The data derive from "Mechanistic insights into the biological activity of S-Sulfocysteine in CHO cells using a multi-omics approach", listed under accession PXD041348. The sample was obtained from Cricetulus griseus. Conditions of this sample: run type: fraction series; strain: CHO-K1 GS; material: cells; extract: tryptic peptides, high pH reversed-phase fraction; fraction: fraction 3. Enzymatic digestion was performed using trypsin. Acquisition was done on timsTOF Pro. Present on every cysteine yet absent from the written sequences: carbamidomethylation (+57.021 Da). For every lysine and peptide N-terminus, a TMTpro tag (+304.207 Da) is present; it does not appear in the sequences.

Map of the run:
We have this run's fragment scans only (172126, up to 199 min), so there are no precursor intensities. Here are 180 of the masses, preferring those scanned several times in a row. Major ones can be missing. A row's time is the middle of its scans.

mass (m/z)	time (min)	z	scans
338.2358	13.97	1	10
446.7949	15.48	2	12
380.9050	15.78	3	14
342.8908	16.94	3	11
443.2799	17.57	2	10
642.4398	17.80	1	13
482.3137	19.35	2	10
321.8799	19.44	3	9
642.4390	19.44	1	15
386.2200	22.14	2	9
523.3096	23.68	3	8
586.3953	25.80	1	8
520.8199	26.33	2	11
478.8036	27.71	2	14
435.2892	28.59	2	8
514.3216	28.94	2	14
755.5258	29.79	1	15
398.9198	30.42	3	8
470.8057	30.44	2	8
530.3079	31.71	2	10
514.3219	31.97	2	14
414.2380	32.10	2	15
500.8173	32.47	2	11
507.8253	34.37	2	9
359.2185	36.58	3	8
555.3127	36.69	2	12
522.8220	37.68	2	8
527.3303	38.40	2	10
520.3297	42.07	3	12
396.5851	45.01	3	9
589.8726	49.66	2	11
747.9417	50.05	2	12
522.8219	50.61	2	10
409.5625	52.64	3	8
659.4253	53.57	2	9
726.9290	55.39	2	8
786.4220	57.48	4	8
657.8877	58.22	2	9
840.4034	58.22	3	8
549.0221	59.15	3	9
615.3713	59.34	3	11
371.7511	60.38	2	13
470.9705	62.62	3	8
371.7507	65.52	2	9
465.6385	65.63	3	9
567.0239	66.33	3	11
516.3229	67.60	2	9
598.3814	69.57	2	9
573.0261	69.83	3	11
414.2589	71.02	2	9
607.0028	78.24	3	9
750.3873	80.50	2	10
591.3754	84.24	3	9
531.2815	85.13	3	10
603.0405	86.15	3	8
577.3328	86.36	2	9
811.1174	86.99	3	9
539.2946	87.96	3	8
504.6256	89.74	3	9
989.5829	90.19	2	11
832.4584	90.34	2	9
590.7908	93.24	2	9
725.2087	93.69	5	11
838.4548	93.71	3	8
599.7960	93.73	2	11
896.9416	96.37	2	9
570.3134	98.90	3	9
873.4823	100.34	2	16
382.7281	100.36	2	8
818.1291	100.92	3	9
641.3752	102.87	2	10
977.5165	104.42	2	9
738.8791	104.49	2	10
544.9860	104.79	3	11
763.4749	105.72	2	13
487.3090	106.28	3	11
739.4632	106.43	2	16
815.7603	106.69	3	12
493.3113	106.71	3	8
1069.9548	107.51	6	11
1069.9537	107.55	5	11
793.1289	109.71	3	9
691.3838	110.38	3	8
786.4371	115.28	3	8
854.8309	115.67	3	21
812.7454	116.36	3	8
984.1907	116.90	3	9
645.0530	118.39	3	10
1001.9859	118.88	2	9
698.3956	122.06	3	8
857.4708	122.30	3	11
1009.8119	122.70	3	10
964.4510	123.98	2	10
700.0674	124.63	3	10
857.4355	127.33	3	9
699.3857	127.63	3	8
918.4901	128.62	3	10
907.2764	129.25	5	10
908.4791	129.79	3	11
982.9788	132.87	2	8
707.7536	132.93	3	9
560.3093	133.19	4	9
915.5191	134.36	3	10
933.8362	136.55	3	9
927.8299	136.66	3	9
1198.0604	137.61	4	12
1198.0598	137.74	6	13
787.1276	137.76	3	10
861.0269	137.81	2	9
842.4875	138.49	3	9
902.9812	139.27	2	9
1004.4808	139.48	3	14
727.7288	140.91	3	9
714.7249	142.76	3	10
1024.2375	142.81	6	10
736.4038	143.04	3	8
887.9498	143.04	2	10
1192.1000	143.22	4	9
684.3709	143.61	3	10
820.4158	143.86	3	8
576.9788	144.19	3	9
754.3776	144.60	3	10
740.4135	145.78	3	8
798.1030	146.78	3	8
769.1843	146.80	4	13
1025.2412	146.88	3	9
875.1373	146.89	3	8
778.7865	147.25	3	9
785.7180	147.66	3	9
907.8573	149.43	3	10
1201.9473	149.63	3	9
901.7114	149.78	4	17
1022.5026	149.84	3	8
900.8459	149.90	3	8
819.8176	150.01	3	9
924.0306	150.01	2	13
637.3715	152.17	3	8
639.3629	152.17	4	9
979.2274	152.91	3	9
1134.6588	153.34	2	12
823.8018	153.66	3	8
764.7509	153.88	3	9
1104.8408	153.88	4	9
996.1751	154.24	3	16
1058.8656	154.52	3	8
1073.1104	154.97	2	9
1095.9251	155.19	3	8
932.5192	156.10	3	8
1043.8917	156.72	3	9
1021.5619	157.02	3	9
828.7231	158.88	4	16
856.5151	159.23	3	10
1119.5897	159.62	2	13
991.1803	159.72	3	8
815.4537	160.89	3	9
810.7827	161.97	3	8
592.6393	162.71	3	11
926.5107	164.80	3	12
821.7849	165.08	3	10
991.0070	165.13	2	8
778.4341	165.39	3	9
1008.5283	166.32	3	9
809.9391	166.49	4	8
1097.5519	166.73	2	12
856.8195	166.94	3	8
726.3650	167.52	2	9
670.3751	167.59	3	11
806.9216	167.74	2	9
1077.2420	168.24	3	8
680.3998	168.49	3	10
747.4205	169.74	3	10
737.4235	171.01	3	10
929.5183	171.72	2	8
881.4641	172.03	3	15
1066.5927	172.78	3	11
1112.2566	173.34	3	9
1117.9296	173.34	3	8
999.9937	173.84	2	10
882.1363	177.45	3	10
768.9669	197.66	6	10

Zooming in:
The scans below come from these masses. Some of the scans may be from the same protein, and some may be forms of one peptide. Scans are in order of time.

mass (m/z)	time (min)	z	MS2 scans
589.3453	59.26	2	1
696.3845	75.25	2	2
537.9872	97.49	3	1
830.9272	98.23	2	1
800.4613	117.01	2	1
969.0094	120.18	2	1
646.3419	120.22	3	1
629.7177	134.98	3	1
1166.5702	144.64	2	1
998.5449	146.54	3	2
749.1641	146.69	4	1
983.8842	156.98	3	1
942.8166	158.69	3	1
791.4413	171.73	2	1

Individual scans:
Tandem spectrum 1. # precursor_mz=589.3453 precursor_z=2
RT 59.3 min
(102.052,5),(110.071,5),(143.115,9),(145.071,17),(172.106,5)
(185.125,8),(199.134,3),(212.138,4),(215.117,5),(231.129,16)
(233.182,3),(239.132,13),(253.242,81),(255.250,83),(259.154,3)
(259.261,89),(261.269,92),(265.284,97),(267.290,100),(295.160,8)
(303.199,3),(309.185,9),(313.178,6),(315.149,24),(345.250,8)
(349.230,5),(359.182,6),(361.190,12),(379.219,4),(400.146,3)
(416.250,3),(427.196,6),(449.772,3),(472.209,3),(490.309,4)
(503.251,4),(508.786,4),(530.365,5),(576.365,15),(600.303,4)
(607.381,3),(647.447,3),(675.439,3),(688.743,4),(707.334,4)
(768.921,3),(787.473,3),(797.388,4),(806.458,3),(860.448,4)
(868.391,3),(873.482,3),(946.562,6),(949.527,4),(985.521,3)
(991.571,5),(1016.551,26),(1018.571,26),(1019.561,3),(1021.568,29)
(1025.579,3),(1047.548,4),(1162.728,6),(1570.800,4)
Annotated peaks: no assignments
Top candidate: unknown

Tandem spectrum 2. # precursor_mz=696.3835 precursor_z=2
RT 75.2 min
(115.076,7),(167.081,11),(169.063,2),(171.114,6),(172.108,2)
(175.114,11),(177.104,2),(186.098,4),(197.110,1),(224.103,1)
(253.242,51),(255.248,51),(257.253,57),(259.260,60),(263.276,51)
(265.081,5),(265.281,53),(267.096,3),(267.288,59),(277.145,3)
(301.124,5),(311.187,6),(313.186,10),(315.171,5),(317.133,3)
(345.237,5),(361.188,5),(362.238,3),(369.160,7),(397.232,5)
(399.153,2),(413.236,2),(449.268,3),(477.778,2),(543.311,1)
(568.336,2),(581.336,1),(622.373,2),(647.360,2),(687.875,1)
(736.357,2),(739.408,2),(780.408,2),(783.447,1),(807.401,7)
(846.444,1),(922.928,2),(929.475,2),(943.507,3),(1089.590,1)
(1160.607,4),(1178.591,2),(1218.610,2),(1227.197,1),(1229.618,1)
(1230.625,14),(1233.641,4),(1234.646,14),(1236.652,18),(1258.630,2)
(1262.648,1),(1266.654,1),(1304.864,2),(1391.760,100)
Annotated peaks: 846.44: y7, 943.51: y8 +P, 362.24: b1 +G, 449.27: b2 +S, 647.36: b4 +PT, 807.40: b5 +C, 568.34: y5-NH3, 687.88: p-NH3^2, 1391.76: p
Top candidate: GSPTCPSLLR 0.90
Source protein: WD repeat-containing protein 81 (Wdr81, A0A9J7GD94)

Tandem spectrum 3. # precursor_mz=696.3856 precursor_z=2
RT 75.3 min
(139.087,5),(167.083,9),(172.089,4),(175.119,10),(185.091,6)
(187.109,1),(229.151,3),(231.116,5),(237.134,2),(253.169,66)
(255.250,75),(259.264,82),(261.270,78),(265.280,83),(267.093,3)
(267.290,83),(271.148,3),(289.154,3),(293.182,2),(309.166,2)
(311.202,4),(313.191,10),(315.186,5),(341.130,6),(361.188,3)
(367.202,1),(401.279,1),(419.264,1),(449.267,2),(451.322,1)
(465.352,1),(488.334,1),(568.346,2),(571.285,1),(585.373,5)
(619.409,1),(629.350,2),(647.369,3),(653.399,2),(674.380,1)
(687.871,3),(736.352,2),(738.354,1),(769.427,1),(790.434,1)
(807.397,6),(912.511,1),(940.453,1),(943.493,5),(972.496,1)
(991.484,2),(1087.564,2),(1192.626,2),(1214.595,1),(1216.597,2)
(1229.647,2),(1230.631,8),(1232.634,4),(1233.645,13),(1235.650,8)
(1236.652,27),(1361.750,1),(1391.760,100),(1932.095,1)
The same precursor as scan 2 and at about the same time. Recurring here: scan 2's b2, b4, b5 and y8.
Annotated peaks: 175.12: y1 +R, 585.37: y5, 943.49: y8 +PTC, 449.27: b2 +GS, 647.37: b4 +PT, 807.40: b5 +C, 991.48: b7 +PS, 568.35: y5-NH3, 687.87: p-NH3^2, 1391.76: p
Top candidate: GSPTCPSLLR 0.90
Source protein: WD repeat-containing protein 81 (Wdr81, A0A9J7GD94)

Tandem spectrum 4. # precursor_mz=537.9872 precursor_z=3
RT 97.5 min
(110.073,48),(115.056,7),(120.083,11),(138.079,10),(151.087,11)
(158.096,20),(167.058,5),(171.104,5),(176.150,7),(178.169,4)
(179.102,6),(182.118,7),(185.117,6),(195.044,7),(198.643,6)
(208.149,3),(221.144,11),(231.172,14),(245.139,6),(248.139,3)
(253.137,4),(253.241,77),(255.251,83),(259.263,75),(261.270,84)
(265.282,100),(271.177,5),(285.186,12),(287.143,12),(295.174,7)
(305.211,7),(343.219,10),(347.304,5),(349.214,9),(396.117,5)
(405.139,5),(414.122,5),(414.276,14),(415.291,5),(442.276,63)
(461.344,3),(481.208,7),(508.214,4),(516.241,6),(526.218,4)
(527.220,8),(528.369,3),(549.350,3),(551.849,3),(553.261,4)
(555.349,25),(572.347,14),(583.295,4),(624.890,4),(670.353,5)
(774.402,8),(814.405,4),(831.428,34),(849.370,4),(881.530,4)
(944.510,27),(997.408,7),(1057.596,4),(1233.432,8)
Annotated peaks: 572.35: y5, 774.40: y7 +SD, 831.43: y8 +G, 944.51: y9 +L, 1057.60: y10 +L, 442.28: b1 +H, 555.35: b2 +L, 271.18: y2-NH3, 221.14: y4-NH3^2, 670.35: y6-NH3, 814.41: y8-NH3, 414.28: a1, 110.07: imm. H, 305.21: tag ion
Top candidate: HLLLGSDNGIIR 0.99
Source protein: WD repeat-containing protein 81 (Wdr81, A0A9J7GD94)

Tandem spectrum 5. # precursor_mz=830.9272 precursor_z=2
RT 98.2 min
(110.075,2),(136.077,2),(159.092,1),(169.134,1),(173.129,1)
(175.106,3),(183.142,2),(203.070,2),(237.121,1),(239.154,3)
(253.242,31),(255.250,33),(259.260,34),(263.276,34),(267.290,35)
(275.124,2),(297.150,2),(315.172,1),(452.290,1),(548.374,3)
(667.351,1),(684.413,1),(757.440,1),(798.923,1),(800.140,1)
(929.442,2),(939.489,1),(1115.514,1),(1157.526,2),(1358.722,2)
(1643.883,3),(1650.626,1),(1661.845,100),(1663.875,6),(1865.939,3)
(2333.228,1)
Annotated peaks: 452.29: b1 +F, 939.49: b5, 136.08: imm. Y
Top candidate: FMQEVAAQNYR 0.35
Source protein: WD repeat-containing protein 81 (Wdr81, A0A9J7GD94), if the peptide is right

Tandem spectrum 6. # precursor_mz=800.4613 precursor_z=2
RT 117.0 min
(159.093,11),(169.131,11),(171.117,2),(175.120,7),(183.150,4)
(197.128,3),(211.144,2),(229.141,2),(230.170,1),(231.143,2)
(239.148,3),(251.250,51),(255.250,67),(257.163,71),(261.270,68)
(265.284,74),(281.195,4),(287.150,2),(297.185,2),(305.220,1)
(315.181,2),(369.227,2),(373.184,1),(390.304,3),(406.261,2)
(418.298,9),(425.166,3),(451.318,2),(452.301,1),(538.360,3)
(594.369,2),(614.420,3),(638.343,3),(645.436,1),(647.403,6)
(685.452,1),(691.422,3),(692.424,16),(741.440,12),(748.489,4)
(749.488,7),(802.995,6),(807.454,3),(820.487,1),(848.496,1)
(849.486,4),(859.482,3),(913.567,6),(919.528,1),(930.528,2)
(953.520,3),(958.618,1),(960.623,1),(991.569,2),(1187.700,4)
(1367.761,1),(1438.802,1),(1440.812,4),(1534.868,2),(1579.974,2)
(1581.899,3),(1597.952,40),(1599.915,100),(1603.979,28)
Annotated peaks: 175.12: y1 +R, 741.44: y6, 953.52: y8 +PD, 406.26: b1 +T, 647.40: b3 +LQ, 859.48: b5 +PD, 930.53: b6 +A, 257.16: y2-NH3, 1599.92: p, 159.09: imm. W
Top candidate: TLQPDAPLWVR 0.95
Source protein: WD repeat-containing protein 81 (Wdr81, A0A9J7GD94)

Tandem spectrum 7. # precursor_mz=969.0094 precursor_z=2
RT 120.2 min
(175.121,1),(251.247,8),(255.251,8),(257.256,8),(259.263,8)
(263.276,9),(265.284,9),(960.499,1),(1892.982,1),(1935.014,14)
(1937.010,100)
Annotated peaks: 175.12: y1 +R, 960.50: p-NH3^2, 1937.01: p
Top candidate: LVLEATPCETGWTR 0.60
Source protein: WD repeat-containing protein 81 (Wdr81, A0A9J7GD94), if the peptide is right

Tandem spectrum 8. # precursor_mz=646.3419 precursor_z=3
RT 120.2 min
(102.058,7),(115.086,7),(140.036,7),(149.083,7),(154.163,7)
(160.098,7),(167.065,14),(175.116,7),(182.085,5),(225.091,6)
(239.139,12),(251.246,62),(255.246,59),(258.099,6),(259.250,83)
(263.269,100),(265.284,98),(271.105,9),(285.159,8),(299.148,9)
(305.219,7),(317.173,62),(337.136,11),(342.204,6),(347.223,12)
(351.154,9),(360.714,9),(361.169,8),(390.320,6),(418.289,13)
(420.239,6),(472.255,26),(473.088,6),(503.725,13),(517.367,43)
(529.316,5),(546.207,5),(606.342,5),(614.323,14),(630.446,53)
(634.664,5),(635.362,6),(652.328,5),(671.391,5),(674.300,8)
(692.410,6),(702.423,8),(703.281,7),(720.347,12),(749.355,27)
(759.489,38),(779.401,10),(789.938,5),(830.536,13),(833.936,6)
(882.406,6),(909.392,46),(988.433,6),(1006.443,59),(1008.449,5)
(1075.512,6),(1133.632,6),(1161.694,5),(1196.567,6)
Annotated peaks: 175.12: y1 +R, 749.36: y6, 909.39: y7 +C, 1006.44: y8 +P, 503.73: y8^2, 517.37: b2 +LV, 630.45: b3 +L, 759.49: b4 +E, 830.54: b5 +A, 988.43: y8-H2O, 342.20: internal VLE
Top candidate: LVLEATPCETGWTR 0.99
Source protein: WD repeat-containing protein 81 (Wdr81, A0A9J7GD94)

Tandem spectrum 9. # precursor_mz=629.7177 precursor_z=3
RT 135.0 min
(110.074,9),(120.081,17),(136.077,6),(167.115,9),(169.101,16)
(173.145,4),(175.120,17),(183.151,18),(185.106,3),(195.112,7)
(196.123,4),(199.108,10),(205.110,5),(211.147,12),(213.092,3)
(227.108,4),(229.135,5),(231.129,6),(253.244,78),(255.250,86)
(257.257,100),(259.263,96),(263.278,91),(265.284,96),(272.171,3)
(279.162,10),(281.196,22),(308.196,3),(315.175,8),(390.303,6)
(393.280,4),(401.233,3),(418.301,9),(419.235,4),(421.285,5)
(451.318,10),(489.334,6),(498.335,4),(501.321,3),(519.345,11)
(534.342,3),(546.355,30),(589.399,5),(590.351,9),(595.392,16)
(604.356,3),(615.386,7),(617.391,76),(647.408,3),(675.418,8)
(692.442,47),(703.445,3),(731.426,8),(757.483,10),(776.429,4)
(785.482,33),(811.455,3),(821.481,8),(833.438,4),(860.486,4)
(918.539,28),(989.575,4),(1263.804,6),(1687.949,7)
Annotated peaks: 175.12: y1 +R, 272.17: y2 +P, 498.34: y4 +LI, 595.39: y5 +P, 692.44: y6 +P, 821.48: y7 +E, 918.54: y8 +P, 989.58: y9 +A, 418.30: b1 +L, 489.33: b2 +A, 546.36: b3 +G, 617.39: b4 +A, 785.48: b6 +PA, 675.42: y6-NH3, 390.30: a1, 589.40: a4, 757.48: a6, 308.20: internal PPL
Top candidate: LAGAPALAPEPPLIPR 0.99
Source protein: WD repeat-containing protein 81 (Wdr81, A0A9J7GD94)

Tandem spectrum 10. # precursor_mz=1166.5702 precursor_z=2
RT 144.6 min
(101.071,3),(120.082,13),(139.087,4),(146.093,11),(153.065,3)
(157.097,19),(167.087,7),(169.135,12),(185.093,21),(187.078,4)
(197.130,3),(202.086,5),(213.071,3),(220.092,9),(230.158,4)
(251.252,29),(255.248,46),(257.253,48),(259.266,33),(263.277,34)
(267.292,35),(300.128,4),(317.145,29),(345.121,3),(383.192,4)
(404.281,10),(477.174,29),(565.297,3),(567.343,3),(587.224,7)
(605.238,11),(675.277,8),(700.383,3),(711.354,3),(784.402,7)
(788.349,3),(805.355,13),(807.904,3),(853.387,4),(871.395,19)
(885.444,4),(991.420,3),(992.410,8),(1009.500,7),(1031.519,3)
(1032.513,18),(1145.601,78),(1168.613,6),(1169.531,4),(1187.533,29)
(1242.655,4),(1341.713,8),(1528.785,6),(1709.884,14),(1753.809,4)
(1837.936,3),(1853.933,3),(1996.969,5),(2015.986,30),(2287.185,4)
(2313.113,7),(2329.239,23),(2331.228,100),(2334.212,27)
Annotated peaks: 220.09: y2 +SN, 317.15: y3 +P, 477.17: y4 +C, 605.24: y5 +Q, 805.36: y7 +SI, 991.42: y9 +GE, 1187.53: y11 +PV, 404.28: b1 +V, 567.34: b2 +Y, 784.40: b4 +GC, 885.44: b5 +T, 1032.51: b6 +F, 1145.60: b7 +L, 1242.66: b8 +P, 1341.71: b9 +V, 2015.99: b15, 202.09: y2-H2O, 587.22: y5-H2O, 1169.53: y11-H2O, 1709.88: b13-H2O, 1837.94: b14-H2O, 345.12: internal CPS, 383.19: internal PVGE, 101.07: imm. Q, 120.08: imm. F
Top candidate: VYGCTFLPVGESIQCPSN 0.99
Source protein: WD repeat-containing protein 81 (Wdr81, A0A9J7GD94)

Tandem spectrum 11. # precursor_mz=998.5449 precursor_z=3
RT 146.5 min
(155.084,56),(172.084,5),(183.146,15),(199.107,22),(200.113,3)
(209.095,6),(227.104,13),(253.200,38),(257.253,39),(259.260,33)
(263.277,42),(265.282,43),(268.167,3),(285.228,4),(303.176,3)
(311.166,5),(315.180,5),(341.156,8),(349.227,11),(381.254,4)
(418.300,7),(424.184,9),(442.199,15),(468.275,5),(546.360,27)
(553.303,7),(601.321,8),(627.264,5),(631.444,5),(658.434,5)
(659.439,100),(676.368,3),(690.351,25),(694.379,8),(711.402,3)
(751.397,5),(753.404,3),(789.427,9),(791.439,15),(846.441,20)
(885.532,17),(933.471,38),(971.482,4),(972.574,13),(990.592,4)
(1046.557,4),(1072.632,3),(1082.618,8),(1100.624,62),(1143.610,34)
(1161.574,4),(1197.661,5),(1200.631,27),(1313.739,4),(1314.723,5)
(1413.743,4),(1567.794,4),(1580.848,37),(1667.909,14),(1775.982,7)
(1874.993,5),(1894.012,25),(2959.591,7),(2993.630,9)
Annotated peaks: 690.35: y8, 789.43: y9 +V, 846.44: y10 +G, 933.47: y11 +S, 1046.56: y12 +I, 1143.61: y13 +P, 1200.63: y14 +G, 1313.74: y15 +L, 1580.85: y18 +PGL, 1667.91: y19 +S, 1894.01: y21 +PE, 418.30: b1 +I, 546.36: b2 +Q, 659.44: b3 +I, 885.53: b5 +PE, 972.57: b6 +S, 1100.62: b7 +Q, 1197.66: b8 +P, 1413.74: b10 +ES, 1082.62: b7-H2O, 1775.98: b14-H2O, 631.44: a3, 1072.63: a7, 2993.63: p, 199.11: internal PE-CO, 227.10: internal PE, 268.17: internal PGL
Top candidate: IQIPESQPESPGLLGPISGVGGGGLSSR 0.99
Source protein: WD repeat-containing protein 81 (Wdr81, A0A9J7GD94)

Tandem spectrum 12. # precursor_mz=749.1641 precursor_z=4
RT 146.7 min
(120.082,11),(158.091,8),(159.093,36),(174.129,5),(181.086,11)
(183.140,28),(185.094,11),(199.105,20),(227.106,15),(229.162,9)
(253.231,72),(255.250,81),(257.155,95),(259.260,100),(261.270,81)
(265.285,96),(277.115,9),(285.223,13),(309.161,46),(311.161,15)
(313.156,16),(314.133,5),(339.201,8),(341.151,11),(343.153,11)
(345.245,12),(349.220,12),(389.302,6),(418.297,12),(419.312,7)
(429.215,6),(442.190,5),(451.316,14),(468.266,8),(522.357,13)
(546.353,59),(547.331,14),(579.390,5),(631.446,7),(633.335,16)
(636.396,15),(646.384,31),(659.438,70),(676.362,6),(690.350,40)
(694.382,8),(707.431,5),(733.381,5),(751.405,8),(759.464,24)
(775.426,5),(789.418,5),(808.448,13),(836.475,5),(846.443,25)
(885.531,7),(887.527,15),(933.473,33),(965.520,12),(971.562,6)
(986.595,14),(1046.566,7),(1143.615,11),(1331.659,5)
Same neutral mass as scan 11, at another charge and at about the same time. The peaks in common include that scan's b3, b5, y8, y9, y10, y11, y12 and y13.
Annotated peaks: 633.34: y7, 690.35: y8 +G, 789.42: y9 +V, 846.44: y10 +G, 933.47: y11 +S, 1046.57: y12 +I, 1143.62: y13 +P, 418.30: b1 +I, 546.35: b2 +Q, 659.44: b3 +I, 885.53: b5 +PE, 158.09: y1-NH3, 631.45: a3, 314.13: internal PES, 339.20: internal QIP, 442.19: internal PESQ
Top candidate: IQIPESQPESPGLLGPISGVGGGGLSSR 0.90
Source protein: WD repeat-containing protein 81 (Wdr81, A0A9J7GD94)

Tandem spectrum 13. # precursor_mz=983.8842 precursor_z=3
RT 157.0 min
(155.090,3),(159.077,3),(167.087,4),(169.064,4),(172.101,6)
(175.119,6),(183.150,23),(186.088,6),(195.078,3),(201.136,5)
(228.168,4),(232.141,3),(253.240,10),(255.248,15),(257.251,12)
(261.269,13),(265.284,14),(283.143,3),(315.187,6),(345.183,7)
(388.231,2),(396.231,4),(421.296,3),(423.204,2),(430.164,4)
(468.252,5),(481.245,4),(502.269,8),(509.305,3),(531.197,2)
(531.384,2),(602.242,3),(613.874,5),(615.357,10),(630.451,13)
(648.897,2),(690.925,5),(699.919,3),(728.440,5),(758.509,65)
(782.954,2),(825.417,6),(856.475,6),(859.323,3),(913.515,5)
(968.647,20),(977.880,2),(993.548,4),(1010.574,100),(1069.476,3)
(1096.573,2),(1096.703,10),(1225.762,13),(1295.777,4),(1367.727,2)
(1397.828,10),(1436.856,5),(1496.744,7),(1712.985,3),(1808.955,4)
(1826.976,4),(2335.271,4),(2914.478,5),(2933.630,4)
Annotated peaks: 175.12: y1 +R, 232.14: y2 +G, 388.23: y4 +GV, 502.27: y5 +N, 615.36: y6 +I, 728.44: y7 +L, 913.52: y9 +GQ, 1010.57: y10 +P, 1367.73: y13 +EDI, 1096.57: y21^2, 531.38: b2 +LL, 630.45: b3 +V, 758.51: b4 +Q, 968.65: b6 +PI, 1096.70: b7 +Q, 1225.76: b8 +E, 1397.83: b10 +AT, 1826.98: b14, 2335.27: b19, 993.55: y10-NH3, 1436.86: b11-H2O, 1808.96: b14-H2O, 977.88: p-H2O^3, 159.08: internal TG, 186.09: internal GQ, 509.31: internal PGQLI
Top candidate: LLVQPIQEATGQEDIPGQLINGVGR 0.99
Source protein: WD repeat-containing protein 81 (Wdr81, A0A9J7GD94)

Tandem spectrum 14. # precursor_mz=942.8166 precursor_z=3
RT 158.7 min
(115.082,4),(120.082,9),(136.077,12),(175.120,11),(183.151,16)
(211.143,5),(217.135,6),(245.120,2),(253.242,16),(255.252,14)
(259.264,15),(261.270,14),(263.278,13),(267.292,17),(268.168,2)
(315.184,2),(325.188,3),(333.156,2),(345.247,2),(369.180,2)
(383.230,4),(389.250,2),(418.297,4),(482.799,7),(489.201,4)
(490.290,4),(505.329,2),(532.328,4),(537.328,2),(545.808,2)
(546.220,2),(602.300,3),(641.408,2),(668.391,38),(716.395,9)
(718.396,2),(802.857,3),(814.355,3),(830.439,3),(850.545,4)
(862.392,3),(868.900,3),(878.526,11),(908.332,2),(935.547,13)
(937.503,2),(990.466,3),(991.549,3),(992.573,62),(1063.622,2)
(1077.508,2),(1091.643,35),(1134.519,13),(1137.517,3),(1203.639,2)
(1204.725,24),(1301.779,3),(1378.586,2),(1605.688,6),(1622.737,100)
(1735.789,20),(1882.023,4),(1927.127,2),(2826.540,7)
Annotated peaks: 175.12: y1 +R, 389.25: y3 +LT, 490.29: y4 +T, 716.40: y6 +PE, 830.44: y7 +N, 990.47: y8 +C, 1077.51: y9 +S, 1134.52: y10 +G, 1378.59: y12 +DE, 1735.79: y15 +LPF, 418.30: b1 +L, 505.33: b2 +S, 668.39: b3 +Y, 878.53: b5 +PL, 935.55: b6 +G, 992.57: b7 +G, 1091.64: b8 +V, 1204.73: b9 +L, 1301.78: b10 +P, 1605.69: y14-NH3, 802.86: y14-H2O^2, 183.15: internal PL-CO, 211.14: internal PL, 325.19: internal PLGG, 489.20: internal PFDE, 546.22: internal PFDEG, 120.08: imm. F, 136.08: imm. Y
Top candidate: LSYPLGGVLPFDEGSCNPETLTR 0.99
Source protein: WD repeat-containing protein 81 (Wdr81, A0A9J7GD94)

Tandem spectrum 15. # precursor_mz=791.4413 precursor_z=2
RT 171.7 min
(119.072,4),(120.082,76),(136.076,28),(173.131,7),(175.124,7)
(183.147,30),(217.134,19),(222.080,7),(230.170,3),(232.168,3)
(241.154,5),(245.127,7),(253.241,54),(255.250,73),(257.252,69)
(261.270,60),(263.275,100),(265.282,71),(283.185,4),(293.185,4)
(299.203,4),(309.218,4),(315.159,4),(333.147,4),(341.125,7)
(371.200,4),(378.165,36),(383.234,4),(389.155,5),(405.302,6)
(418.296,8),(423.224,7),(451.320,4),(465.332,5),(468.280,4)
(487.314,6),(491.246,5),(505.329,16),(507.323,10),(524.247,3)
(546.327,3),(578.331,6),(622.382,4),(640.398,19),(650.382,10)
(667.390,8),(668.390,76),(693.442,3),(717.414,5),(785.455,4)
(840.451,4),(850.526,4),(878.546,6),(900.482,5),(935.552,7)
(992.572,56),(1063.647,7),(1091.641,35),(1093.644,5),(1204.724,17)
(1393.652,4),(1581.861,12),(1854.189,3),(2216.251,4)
Relative to scan 14, this peptide measures about 1244.56 Da lighter. Recurring here: that scan's b1, b2, b3, b6, b7, b8 and b9.
Annotated peaks: 378.17: y3 +PFD, 491.25: y4 +L, 418.30: b1 +L, 505.33: b2 +S, 668.39: b3 +Y, 935.55: b6 +PLG, 992.57: b7 +G, 1091.64: b8 +V, 1204.72: b9 +L, 487.31: b2-H2O, 650.38: b3-H2O, 640.40: a3, 1063.65: a8, 120.08: imm. F, 136.08: imm. Y
Top candidate: LSYPLGGVLPFD 0.99
Source protein: WD repeat-containing protein 81 (Wdr81, A0A9J7GD94)

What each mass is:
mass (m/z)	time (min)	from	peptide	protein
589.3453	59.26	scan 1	not assigned	-
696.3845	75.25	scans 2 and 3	GSPTCPSLLR	Wdr81
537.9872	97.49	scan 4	HLLLGSDNGIIR	Wdr81
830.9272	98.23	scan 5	FMQEVAAQNYR (only a guess)	Wdr81, if the peptide is right
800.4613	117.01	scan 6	TLQPDAPLWVR	Wdr81
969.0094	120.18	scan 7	LVLEATPCETGWTR (uncertain)	Wdr81, if the peptide is right
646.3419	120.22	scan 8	LVLEATPCETGWTR	Wdr81
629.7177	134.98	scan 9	LAGAPALAPEPPLIPR	Wdr81
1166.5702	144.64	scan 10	VYGCTFLPVGESIQCPSN	Wdr81
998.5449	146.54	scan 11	IQIPESQPESPGLLGPISGVGGGGLSSR	Wdr81
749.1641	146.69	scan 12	IQIPESQPESPGLLGPISGVGGGGLSSR	Wdr81
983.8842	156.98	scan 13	LLVQPIQEATGQEDIPGQLINGVGR	Wdr81
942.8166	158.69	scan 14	LSYPLGGVLPFDEGSCNPETLTR	Wdr81
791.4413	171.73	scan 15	LSYPLGGVLPFD	Wdr81

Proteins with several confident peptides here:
- Scans 2, 3, 4, 6, 8, 9, 10, 11, 12, 13, 14 and 15: 10 peptides of WD repeat-containing protein 81 (Wdr81, A0A9J7GD94). These scans cover residues 113-135, 182-199, 209-218, 590-644, 785-795, 1573-1600 and 1931-1942 of its 1945 residues. Scans 5 and 7 may belong here too.